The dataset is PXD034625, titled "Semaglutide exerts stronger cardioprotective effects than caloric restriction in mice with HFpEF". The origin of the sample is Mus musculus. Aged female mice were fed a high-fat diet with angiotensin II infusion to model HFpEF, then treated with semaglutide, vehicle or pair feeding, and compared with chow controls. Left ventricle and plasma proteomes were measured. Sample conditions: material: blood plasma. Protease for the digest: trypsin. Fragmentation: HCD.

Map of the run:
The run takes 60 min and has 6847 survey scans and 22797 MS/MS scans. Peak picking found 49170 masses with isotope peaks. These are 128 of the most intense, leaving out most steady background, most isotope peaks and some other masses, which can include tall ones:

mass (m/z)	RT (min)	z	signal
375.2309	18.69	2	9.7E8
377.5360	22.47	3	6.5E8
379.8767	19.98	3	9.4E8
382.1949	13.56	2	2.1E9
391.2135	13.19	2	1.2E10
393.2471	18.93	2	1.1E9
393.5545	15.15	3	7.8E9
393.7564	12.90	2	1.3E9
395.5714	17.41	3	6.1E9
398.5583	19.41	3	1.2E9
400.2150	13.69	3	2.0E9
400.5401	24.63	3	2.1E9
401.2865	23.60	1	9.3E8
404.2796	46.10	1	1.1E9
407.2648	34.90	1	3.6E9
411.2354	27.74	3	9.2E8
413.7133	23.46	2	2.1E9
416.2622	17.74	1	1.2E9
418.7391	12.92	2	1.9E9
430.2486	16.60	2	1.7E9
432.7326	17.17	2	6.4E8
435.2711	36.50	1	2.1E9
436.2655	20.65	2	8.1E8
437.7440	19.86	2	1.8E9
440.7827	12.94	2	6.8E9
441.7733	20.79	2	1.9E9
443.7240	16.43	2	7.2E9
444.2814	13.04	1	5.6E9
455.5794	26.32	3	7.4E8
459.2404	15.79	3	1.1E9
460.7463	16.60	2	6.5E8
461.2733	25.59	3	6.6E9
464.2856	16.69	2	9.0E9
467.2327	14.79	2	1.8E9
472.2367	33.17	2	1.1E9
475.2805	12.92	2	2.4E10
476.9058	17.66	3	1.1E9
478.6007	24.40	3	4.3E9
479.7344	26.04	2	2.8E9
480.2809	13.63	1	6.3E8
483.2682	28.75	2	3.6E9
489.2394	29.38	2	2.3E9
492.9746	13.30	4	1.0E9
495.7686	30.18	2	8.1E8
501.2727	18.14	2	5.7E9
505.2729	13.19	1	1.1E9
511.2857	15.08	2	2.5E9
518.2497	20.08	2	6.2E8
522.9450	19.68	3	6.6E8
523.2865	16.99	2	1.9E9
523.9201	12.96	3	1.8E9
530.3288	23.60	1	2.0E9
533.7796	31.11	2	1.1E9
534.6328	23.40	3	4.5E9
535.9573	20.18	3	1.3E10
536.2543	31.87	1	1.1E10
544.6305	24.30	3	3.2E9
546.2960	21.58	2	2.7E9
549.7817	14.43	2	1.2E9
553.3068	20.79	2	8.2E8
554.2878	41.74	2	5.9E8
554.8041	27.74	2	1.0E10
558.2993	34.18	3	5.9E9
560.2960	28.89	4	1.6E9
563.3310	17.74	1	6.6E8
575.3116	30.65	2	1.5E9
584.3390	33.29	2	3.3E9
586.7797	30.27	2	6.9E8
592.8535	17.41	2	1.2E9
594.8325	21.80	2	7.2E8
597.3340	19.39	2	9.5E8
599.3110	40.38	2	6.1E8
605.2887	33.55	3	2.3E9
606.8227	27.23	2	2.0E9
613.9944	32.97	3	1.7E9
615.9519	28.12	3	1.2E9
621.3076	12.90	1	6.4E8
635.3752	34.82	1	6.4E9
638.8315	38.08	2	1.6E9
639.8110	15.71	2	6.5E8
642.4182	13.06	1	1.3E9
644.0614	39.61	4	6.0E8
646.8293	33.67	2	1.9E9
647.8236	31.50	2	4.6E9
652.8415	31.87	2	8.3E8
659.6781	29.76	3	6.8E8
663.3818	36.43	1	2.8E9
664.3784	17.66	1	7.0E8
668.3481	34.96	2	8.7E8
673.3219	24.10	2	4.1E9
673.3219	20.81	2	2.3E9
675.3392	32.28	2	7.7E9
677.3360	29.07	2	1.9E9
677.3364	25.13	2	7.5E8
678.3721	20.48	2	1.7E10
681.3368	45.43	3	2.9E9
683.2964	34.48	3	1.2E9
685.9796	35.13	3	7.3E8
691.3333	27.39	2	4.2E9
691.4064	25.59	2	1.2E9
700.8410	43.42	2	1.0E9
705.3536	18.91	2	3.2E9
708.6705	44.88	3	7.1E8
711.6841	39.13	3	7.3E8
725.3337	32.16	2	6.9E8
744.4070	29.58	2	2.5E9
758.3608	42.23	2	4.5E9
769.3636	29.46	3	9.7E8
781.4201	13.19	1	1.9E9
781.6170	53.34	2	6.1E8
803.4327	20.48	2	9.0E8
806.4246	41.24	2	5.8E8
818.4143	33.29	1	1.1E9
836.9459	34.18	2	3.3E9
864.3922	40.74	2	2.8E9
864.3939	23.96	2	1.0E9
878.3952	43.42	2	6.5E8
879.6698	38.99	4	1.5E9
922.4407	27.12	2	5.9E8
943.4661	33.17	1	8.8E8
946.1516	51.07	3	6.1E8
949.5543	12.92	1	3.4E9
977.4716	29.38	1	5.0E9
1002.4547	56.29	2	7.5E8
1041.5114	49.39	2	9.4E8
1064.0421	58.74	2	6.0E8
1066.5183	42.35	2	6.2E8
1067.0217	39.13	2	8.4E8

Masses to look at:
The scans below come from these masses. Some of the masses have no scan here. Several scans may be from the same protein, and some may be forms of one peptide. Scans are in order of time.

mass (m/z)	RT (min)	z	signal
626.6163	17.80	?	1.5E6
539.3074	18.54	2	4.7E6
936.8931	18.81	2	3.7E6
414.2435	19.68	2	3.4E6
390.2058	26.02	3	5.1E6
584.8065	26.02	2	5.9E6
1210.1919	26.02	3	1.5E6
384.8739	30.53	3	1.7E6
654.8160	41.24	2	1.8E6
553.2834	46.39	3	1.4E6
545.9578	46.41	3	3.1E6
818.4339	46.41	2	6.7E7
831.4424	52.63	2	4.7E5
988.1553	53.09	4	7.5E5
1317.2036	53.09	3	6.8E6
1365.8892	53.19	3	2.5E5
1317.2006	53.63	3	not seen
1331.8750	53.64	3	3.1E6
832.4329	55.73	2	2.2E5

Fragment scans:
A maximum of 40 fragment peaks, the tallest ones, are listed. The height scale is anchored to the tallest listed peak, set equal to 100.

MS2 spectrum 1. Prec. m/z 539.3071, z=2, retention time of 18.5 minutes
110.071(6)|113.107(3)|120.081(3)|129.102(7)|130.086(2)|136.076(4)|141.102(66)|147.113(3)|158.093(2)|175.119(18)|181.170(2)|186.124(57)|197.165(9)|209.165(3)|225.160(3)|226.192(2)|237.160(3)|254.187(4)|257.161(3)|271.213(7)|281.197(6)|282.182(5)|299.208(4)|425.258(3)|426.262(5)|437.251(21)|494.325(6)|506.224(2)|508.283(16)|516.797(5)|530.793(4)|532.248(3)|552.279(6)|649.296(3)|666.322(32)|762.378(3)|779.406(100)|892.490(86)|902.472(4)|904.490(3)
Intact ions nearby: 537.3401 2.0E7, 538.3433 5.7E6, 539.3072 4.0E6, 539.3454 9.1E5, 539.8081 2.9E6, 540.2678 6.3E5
Fragment ions: y1 +R at 175.119 | y3 +YV at 437.251 | y4 +D at 552.279 | y5 +N at 666.322 | y6 +I at 779.406 | y7 +L at 892.490 | b1 +(+57.02)-K at 186.124 | b2 +L at 299.208 | y1-NH3 at 158.093 | y2-NH3 at 257.161 | y5-NH3 at 649.296 | y6-NH3 at 762.378 | b2-H2O at 281.197 | b2-NH3 at 282.182 | a2 at 271.213 | precursor-NH3²⁺ at 530.793 | int INDY at 506.224 | immonium Y at 136.076
Candidate: (+57.02)-KLINDYVR [uncertain, 55%]; else K(+57.02)LINDYVR [outside chance, 35%]
The peaks do not settle the modification site.
From: Serine protease inhibitor A3N (Serpina3n, Q91WP6) (or a close relative)

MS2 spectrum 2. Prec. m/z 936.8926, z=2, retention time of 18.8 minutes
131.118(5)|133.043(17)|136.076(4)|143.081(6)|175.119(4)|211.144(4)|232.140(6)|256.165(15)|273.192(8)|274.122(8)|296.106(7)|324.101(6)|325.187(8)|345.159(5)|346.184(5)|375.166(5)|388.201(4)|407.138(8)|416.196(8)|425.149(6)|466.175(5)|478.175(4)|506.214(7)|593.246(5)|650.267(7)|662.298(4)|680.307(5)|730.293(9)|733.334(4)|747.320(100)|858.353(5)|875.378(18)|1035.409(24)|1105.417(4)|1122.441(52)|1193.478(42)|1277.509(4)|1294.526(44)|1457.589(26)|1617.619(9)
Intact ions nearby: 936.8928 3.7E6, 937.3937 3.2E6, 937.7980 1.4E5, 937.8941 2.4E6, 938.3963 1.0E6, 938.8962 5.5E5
Fragment ions: y1 +R at 175.119 | y2 +G at 232.140 | y3 +N at 346.184 | y4 +C(+57.02) at 506.214 | y5 +S at 593.246 | y6 +G at 650.267 | y7 +P at 747.320 | y8 +Q at 875.378 | y9 +C(+57.02) at 1035.409 | y10 +S at 1122.441 | y11 +A at 1193.478 | y12 +T at 1294.526 | y13 +Y at 1457.589 | y14 +C(+57.02) at 1617.619 | b2 +AA at 143.081 | b3 +L at 256.165 | b4 +C(+57.02) at 416.196 | b6 +YT at 680.307 | y7-NH3 at 730.293 | y8-NH3 at 858.353 | y10-NH3 at 1105.417 | y12-NH3 at 1277.509 | b6-H2O at 662.298 | b7-H2O at 733.334 | a4 at 388.201 | int LC(+57.02) at 274.122 | int C(+57.02)Y-CO at 296.106 | int C(+57.02)Y at 324.101 | int ALC(+57.02) at 345.159 | int C(+57.02)YT-H2O at 407.138 | int C(+57.02)YT at 425.149 | immonium C(cam) at 133.043 | immonium Y at 136.076
Candidate: AALC(+57.02)YTASC(+57.02)QPGSC(+57.02)NGR [secure, 99%]
From: L-selectin (Sell, P18337)

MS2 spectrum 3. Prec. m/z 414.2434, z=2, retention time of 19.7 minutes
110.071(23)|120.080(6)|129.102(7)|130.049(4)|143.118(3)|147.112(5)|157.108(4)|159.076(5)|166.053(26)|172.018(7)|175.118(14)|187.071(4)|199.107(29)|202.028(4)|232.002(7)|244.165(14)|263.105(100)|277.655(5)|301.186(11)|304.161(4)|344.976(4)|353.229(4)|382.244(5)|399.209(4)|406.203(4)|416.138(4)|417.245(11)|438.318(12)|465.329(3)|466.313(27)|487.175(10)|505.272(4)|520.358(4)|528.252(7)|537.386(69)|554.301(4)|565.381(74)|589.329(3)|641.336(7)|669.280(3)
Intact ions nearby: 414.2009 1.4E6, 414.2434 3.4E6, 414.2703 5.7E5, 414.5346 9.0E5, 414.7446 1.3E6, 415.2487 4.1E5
Fragment ions: y1 +M(+15.99) at 166.053 | y2 +P at 263.105 | b3 +RPV at 353.229 | b4 +I at 466.313 | b5 +V at 565.381 | y2-CH4SO at 199.107 | a4 at 438.318 | a5 at 537.386 | precursor-CH4SO²⁺ at 382.244
Candidate: RPVIVPM(+15.99) [probable, 95%]
From: Serine protease inhibitor A3N (Serpina3n, Q91WP6)

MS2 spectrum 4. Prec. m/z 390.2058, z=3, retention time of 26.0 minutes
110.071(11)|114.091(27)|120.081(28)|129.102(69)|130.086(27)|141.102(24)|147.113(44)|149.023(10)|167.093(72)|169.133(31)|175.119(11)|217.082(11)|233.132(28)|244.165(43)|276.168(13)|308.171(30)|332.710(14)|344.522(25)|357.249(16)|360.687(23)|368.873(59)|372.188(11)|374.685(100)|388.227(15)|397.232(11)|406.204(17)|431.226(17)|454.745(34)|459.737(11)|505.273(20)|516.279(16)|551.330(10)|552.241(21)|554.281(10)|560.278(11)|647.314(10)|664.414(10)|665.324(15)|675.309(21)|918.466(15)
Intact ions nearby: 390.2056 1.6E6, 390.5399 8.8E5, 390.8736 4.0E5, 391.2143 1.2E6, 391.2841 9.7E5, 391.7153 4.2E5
Fragment ions: y1 +K at 147.113 | y2 +P at 244.165 | y3 +L at 357.249 | y4 +H(+57.02) at 551.330 | y4²⁺ at 276.168 | y5 +L at 664.414 | y5²⁺ at 332.710 | y6²⁺ +E at 397.232 | y7²⁺ +D at 454.745 | y1-H2O at 129.102 | y1-NH3 at 130.086 | y6-H2O²⁺ at 388.227 | b5-CH4SO at 554.281 | a2 at 233.132 | precursor-CH4SO³⁺ at 368.873 | int DELH(+57.02) at 552.241 | immonium H at 110.071
Candidate: M(+15.99)IDELH(+57.02)LPK [probable, 90%]
From: Serine protease inhibitor A3N (Serpina3n, Q91WP6)

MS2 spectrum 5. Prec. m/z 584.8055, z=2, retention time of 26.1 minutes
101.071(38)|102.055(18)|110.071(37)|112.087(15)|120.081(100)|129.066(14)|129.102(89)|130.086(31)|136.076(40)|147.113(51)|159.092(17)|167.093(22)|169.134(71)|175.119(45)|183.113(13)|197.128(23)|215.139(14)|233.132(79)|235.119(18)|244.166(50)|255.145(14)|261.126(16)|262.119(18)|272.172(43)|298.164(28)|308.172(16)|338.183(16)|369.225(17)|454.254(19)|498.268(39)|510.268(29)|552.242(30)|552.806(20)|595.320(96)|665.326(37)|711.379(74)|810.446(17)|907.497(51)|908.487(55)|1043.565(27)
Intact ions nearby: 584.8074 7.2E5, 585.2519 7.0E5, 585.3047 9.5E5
Fragment ions: y1 +K at 147.113 | y2 +P at 244.166 | y7 at 908.487 | b2 +M(+15.99)I at 261.126 | y1-H2O at 129.102 | y1-NH3 at 130.086 | b2-CH4SO at 197.128 | a2 at 233.132 | precursor-CH4SO²⁺ at 552.806 | int DELH(+57.02) at 552.242 | immonium E at 102.055 | immonium H at 110.071
Candidate: M(+15.99)IDELH(+57.02)LPK [outside chance, 25%]; else M(+15.99)IDE(+57.02)LHLPK [outside chance, 10%]; else something unlisted [favoured, 65%]
The peaks do not settle the modification site.
From: Serine protease inhibitor A3N (Serpina3n, Q91WP6), if the peptide is right

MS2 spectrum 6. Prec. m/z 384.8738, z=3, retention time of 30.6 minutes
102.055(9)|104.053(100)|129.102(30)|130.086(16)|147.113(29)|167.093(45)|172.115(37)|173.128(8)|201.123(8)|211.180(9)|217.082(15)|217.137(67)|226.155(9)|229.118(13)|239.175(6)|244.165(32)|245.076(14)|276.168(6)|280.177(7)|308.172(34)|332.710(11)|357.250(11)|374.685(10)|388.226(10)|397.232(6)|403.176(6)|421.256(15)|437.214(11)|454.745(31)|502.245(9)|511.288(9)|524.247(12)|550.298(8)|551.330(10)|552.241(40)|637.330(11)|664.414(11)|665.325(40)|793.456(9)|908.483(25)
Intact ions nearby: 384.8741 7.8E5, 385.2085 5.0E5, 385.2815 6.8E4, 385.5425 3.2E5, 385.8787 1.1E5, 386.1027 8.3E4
Compared with scan 4, the neutral mass is about 16.00 Da lighter. Recurring here: that scan's y2, y3, y4, y4²⁺, y5, y5²⁺, y6²⁺ and y7²⁺.
Fragment ions: y1 +K at 147.113 | y2 +P at 244.165 | y3 +L at 357.250 | y4 +H(+57.02) at 551.330 | y4²⁺ at 276.168 | y5 +L at 664.414 | y5²⁺ at 332.710 | y6 +E at 793.456 | y6²⁺ at 397.232 | y7 +D at 908.483 | y7²⁺ at 454.745 | y8²⁺ +I at 511.288 | y1-H2O at 129.102 | y1-NH3 at 130.086 | y2-H2O at 226.155 | y6-H2O²⁺ at 388.226 | a2 at 217.137 | int ID-CO at 201.123 | int DE-CO at 217.082 | int ID at 229.118 | int DE at 245.076 | int LH(+57.02)-CO at 280.177 | int LH(+57.02) at 308.172 | int LH(+57.02)L at 421.256 | int ELH(+57.02) at 437.214 | int ELH(+57.02)L at 550.298 | int DELH(+57.02) at 552.241 | immonium E at 102.055 | immonium M at 104.053
Candidate: MIDELH(+57.02)LPK [probable, 90%]
From: Serine protease inhibitor A3N (Serpina3n, Q91WP6)

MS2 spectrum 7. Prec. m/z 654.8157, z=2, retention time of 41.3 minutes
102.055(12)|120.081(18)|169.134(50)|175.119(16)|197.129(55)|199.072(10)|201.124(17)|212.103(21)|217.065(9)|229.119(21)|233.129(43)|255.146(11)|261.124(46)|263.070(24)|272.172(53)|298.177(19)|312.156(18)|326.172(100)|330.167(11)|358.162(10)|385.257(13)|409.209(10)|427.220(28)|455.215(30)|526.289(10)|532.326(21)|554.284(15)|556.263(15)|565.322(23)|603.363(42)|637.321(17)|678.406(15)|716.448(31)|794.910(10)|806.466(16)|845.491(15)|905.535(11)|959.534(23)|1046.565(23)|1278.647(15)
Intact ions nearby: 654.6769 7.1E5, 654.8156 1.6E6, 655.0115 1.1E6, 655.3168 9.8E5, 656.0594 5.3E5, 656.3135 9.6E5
Fragment ions: y1 +R at 175.119 | y2 +P at 272.172 | y3 +I at 385.257 | y4 +F at 532.326 | y5 +A at 603.363 | y6 +L at 716.448 | y7 +E at 845.491 | y8 +N at 959.534 | y9 +S at 1046.565 | b2 +M(+15.99)D at 263.070 | y2-NH3 at 255.146 | b2-CH4SO at 199.072 | immonium E at 102.055 | immonium F at 120.081
Candidate: M(+15.99)DSNELAFIPR [secure, 99%]
From: Immunoglobulin superfamily containing leucine-rich repeat protein (Islr, Q6GU68)

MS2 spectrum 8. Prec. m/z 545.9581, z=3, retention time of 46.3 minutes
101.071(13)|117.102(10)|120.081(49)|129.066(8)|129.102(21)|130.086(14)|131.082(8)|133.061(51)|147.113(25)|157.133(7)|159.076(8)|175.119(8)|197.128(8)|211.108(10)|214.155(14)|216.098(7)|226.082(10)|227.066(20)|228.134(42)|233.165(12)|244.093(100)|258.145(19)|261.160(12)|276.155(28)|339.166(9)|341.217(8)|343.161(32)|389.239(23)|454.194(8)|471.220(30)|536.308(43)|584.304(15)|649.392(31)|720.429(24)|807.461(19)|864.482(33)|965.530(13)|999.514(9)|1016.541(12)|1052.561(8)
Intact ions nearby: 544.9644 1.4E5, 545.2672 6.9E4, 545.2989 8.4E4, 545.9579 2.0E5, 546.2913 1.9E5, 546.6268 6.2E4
Fragment ions: y1 +K at 147.113 | y2 +E at 276.155 | y3 +I at 389.239 | y4 +F at 536.308 | y5 +L at 649.392 | y6 +A at 720.429 | y7 +S at 807.461 | y8 +G at 864.482 | y9 +T at 965.530 | y10 +S at 1052.561 | b2 +DQ at 244.093 | b3 +V at 343.161 | b4 +Q at 471.220 | b5 +I at 584.304 | y1-H2O at 129.102 | y1-NH3 at 130.086 | y2-H2O at 258.145 | b2-H2O at 226.082 | b2-NH3 at 227.066 | b4-NH3 at 454.194 | a2 at 216.098 | int TG-CO at 131.082 | int TG at 159.076 | int QV at 228.134 | int LF-CO at 233.165 | int LF at 261.160 | int VQI at 341.217 | immonium Q at 101.071 | immonium F at 120.081
Candidate: DQVQISTGSALFIEK [secure, 99%]
From: Serine protease inhibitor A3N (Serpina3n, Q91WP6)

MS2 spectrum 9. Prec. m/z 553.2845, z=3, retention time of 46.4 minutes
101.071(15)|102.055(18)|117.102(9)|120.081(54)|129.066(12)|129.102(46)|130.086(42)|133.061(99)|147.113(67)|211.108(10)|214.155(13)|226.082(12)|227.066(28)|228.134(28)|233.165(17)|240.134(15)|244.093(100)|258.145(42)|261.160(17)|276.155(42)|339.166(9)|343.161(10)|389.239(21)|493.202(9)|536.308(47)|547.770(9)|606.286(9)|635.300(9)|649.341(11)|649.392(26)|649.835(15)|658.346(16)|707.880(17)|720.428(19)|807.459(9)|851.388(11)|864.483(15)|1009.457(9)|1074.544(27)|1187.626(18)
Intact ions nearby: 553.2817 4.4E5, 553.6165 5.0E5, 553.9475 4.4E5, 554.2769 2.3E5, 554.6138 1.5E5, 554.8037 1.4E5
Fragment ions: none
Candidate: unidentified

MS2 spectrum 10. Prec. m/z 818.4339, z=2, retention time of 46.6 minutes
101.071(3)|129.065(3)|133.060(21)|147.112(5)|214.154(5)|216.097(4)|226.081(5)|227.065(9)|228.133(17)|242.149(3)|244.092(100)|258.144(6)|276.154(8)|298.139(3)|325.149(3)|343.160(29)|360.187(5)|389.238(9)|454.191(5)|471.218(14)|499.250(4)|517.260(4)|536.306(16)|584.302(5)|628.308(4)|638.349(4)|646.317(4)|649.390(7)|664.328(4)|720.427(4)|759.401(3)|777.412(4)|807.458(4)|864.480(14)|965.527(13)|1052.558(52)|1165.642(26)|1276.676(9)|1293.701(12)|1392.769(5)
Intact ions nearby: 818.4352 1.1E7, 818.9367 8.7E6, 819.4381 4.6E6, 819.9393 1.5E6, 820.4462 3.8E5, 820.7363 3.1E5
The same neutral mass as scan 8, at another charge and at about the same time. The peaks in common include that scan's y3, y4, y5, y6, y7, y8, y9 and y10.
Fragment ions: y1 +K at 147.112 | y2 +E at 276.154 | y3 +I at 389.238 | y4 +F at 536.306 | y5 +L at 649.390 | y6 +A at 720.427 | y7 +S at 807.458 | y8 +G at 864.480 | y9 +T at 965.527 | y10 +S at 1052.558 | y11 +I at 1165.642 | y12 +Q at 1293.701 | y13 +V at 1392.769 | b2 +DQ at 244.092 | b3 +V at 343.160 | b4 +Q at 471.218 | b5 +I at 584.302 | y2-H2O at 258.144 | y12-NH3 at 1276.676 | y12-H2O²⁺ at 638.349 | b2-H2O at 226.081 | b2-NH3 at 227.065 | b3-H2O at 325.149 | b4-NH3 at 454.191 | a2 at 216.097 | int QI-CO at 214.154 | int QV at 228.133 | int QI at 242.149 | immonium Q at 101.071
Candidate: DQVQISTGSALFIEK [secure, 99%]
From: Serine protease inhibitor A3N (Serpina3n, Q91WP6)

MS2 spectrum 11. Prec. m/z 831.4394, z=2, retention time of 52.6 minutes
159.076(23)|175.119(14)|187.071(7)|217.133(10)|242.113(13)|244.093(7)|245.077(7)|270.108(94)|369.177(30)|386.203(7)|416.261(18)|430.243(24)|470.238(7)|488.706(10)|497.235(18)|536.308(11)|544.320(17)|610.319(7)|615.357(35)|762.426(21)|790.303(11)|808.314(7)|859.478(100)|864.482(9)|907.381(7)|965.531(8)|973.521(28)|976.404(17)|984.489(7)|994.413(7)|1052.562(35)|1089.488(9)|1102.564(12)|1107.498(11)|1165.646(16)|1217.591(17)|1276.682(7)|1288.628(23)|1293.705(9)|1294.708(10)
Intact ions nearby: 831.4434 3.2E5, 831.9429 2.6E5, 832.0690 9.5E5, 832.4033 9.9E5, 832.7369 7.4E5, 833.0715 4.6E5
Compared with scan 10, the neutral mass is about 26.01 Da heavier. Recurring here: that scan's y4, y8, y9, y10, y11 and y12. Shifted by that mass: scan 10's b2 to 270.108, b3 to 369.177, b4 to 497.235, b5 to 610.319.
Fragment ions: y4 at 536.308 | y8 at 864.482 | y9 +T at 965.531 | y10 +S at 1052.562 | y11 +I at 1165.646 | y12 +Q at 1293.705 | b2 +(+26.02)-DQ at 270.108 | b3 +V at 369.177 | b4 +Q at 497.235 | b5 +I at 610.319 | y12-NH3 at 1276.682 | a2 at 242.113 | y12 iso1 at 1294.708
Candidate: (+26.02)-DQVQISTGSALFIEK [probable, 85%]; else something unlisted [outside chance, 15%]
From: Serine protease inhibitor A3N (Serpina3n, Q91WP6)

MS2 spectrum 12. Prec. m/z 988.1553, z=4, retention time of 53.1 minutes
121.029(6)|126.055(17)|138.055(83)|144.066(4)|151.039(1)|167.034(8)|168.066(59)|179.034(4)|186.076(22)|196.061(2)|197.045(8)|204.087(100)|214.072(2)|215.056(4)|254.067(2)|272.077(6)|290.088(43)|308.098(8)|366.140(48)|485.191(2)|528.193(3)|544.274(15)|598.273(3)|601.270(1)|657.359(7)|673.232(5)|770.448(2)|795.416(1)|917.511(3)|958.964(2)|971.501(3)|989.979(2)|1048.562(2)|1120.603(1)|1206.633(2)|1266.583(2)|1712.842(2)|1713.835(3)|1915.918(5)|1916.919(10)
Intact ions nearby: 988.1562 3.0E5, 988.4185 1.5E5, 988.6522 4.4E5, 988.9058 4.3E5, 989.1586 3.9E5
Fragment ions: y5 at 544.274 | y6 +L at 657.359 | y7 +I at 770.448 | y8 +F at 917.511 | y9 +M at 1048.562 | y11 +SA at 1206.633 | HexNAc fragment at 138.055 | HexNAc fragment at 144.066 | HexNAc-2H2O at 168.066 | HexNAc-H2O at 186.076 | HexNAc at 204.087 | NeuGc-H2O at 290.088 | NeuGc at 308.098 | HexHexNAc at 366.140 | Hex2HexNAc at 528.193 | Y0 at 1712.842 | Y1 at 1915.918 | Y0 iso1 at 1713.835 | Y1 iso1 at 1916.919
Candidate: YTGN(+2236.76)ASAMFILPDQGK [probable, 90%]
From: a variant or close relative of Serine protease inhibitor A3N (Serpina3n, Q91WP6)

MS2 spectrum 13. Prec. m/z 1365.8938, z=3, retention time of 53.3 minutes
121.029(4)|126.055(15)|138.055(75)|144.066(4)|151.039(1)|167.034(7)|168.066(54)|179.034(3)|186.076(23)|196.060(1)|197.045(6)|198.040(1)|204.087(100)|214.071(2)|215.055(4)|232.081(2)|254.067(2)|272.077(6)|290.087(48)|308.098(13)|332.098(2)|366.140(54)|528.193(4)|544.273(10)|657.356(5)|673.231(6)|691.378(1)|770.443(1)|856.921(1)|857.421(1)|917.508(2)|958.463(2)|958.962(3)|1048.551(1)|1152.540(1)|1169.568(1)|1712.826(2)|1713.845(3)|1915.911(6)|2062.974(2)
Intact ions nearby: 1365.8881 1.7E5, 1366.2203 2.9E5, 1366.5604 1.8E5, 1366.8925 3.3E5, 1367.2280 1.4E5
Fragment ions: y5 at 544.273 | y6 +L at 657.356 | y7 +I at 770.443 | y8 +F at 917.508 | y9 +M at 1048.551 | b11 at 1169.568 | b11-NH3 at 1152.540 | HexNAc fragment at 138.055 | HexNAc fragment at 144.066 | HexNAc-2H2O at 168.066 | HexNAc-H2O at 186.076 | HexNAc at 204.087 | NeuGc-H2O at 290.087 | NeuGc at 308.098 | HexHexNAc at 366.140 | Hex2HexNAc at 528.193 | Y0²⁺ at 856.921 | Y1²⁺ at 958.463 | Y0 at 1712.826 | Y1 at 1915.911 | Y0²⁺ iso1 at 857.421 | Y1²⁺ iso1 at 958.962
Candidate: YTGNASAMFILPDQGK with an N-glycan of about 2383 Da, composition not settled [probable, 90%]
From: a variant or close relative of Serine protease inhibitor A3N (Serpina3n, Q91WP6)

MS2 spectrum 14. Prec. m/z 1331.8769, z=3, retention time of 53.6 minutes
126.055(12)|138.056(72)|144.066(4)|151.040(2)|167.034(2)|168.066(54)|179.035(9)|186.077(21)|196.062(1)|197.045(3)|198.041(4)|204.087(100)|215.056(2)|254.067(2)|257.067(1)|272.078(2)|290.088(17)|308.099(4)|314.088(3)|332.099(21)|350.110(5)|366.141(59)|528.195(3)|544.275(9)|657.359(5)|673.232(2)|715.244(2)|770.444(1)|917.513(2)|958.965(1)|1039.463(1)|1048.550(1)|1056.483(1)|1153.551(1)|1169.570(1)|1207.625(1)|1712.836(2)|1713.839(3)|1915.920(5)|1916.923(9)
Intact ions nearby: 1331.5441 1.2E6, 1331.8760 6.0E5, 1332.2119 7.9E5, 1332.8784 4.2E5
Fragment ions: y5 at 544.275 | y6 +L at 657.359 | y7 +I at 770.444 | y8 +F at 917.513 | y9 +M at 1048.550 | b10 at 1056.483 | b11 +L at 1169.570 | b10-NH3 at 1039.463 | HexNAc fragment at 138.056 | HexNAc fragment at 144.066 | HexNAc-2H2O at 168.066 | HexNAc-H2O at 186.077 | HexNAc at 204.087 | HexHexNAc at 366.141 | Hex2HexNAc at 528.195 | Y0 at 1712.836 | Y1 at 1915.920 | Y0 iso1 at 1713.839 | Y1 iso1 at 1916.923
Candidate: YTGNASAMFILPDQGK plus an N-glycan near 2279 Da; its composition is open, taking the precursor as the M+2 isotope peak [probable, 90%]
From: a variant or close relative of Serine protease inhibitor A3N (Serpina3n, Q91WP6)

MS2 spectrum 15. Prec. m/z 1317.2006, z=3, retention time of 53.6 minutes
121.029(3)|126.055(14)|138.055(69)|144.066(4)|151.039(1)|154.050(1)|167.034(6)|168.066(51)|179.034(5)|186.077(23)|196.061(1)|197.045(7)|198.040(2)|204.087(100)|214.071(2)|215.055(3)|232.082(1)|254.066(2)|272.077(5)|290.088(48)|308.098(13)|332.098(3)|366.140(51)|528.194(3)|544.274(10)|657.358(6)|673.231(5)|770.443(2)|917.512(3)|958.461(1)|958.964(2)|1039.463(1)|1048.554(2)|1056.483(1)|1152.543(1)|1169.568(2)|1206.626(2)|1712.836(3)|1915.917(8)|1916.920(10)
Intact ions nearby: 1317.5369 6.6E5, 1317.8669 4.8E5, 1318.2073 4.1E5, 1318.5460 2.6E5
Fragment ions: y5 at 544.274 | y6 +L at 657.358 | y7 +I at 770.443 | y8 +F at 917.512 | y9 +M at 1048.554 | y11 +SA at 1206.626 | b10 at 1056.483 | b11 +L at 1169.568 | b10-NH3 at 1039.463 | b11-NH3 at 1152.543 | HexNAc fragment at 138.055 | HexNAc fragment at 144.066 | HexNAc-2H2O at 168.066 | HexNAc-H2O at 186.077 | HexNAc at 204.087 | NeuGc-H2O at 290.088 | NeuGc at 308.098 | HexHexNAc at 366.140 | Hex2HexNAc at 528.194 | Y1²⁺ at 958.461 | Y0 at 1712.836 | Y1 at 1915.917 | Y1²⁺ iso1 at 958.964 | Y1 iso1 at 1916.920
Candidate: YTGN(+2236.76)ASAMFILPDQGK [probable, 90%]
From: a variant or close relative of Serine protease inhibitor A3N (Serpina3n, Q91WP6)

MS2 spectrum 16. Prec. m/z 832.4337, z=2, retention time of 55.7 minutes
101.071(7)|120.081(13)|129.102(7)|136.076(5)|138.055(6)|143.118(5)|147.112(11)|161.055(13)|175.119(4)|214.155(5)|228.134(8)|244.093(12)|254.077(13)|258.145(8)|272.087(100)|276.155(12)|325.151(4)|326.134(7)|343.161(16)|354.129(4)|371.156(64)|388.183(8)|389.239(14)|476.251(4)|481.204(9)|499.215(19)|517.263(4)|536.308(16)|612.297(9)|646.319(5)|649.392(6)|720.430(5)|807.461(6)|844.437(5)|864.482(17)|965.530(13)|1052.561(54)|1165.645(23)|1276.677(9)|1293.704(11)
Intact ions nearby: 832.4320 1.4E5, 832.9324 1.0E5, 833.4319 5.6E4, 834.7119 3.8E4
Against scan 10, the neutral mass is about 28.00 Da heavier. Shared peaks include that scan's y5, y6, y7, y8, y9, y10, y11 and y12. Moved by the same mass: that scan's b2 to 272.087, b3 to 371.156, b4 to 499.215, b5 to 612.297.
Fragment ions: y1 +K at 147.112 | y2 +E at 276.155 | y3 +I at 389.239 | y4 +F at 536.308 | y5 +L at 649.392 | y6 +A at 720.430 | y7 +S at 807.461 | y8 +G at 864.482 | y9 +T at 965.530 | y10 +S at 1052.561 | y11 +I at 1165.645 | y12 +Q at 1293.704 | b2 +(+27.99)-DQ at 272.087 | b3 +V at 371.156 | b4 +Q at 499.215 | b5 +I at 612.297 | y1-H2O at 129.102 | y2-H2O at 258.145 | y12-NH3 at 1276.677 | b2-H2O at 254.077 | b3-NH3 at 354.129 | b4-H2O at 481.204 | a2 at 244.093 | a3 at 343.161 | int QV at 228.134 | immonium Q at 101.071 | immonium F at 120.081
Candidate: (+27.99)-DQVQISTGSALFIEK [favoured, 80%]; else something unlisted [outside chance, 20%]
From: Serine protease inhibitor A3N (Serpina3n, Q91WP6), if the peptide is right

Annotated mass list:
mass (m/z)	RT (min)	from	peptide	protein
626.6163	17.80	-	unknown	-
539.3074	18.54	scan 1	(+57.02)-KLINDYVR (site uncertain)	Serpina3n (or a close relative)
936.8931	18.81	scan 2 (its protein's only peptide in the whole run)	AALC(+57.02)YTASC(+57.02)QPGSC(+57.02)NGR	Sell (rests on one peptide)
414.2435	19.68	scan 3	RPVIVPM(+15.99)	Serpina3n
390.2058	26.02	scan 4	M(+15.99)IDELH(+57.02)LPK	Serpina3n
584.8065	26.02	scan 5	M(+15.99)IDELH(+57.02)LPK (only a guess)	Serpina3n, if the peptide is right
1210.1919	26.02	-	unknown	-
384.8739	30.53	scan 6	MIDELH(+57.02)LPK	Serpina3n
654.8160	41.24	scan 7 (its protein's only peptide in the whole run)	M(+15.99)DSNELAFIPR	Islr (rests on one peptide)
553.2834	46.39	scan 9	unknown	-
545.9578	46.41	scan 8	DQVQISTGSALFIEK	Serpina3n
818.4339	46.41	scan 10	DQVQISTGSALFIEK	Serpina3n
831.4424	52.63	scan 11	(+26.02)-DQVQISTGSALFIEK	Serpina3n
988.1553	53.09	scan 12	YTGN(+2236.76)ASAMFILPDQGK	a variant or close relative of Serpina3n
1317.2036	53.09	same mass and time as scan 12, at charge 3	YTGN(+2236.76)ASAMFILPDQGK	a variant or close relative of Serpina3n
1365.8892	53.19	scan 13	YTGNASAMFILPDQGK carrying about 2383 Da of N-glycan of unsettled composition	a variant or close relative of Serpina3n
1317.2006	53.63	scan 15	YTGN(+2236.76)ASAMFILPDQGK	a variant or close relative of Serpina3n
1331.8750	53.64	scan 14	YTGNASAMFILPDQGK plus an N-glycan near 2279 Da; its composition is open, taking the precursor as the M+2 isotope peak	a variant or close relative of Serpina3n
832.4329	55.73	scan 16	(+27.99)-DQVQISTGSALFIEK (uncertain)	Serpina3n, if the peptide is right

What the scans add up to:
- Scans 1, 3, 4, 6, 8, 10, 11, 12, 13, 14 and 15: 5 peptides of Serine protease inhibitor A3N (Serpina3n, Q91WP6) or of its close relatives. Scans 5 and 16 may belong here too.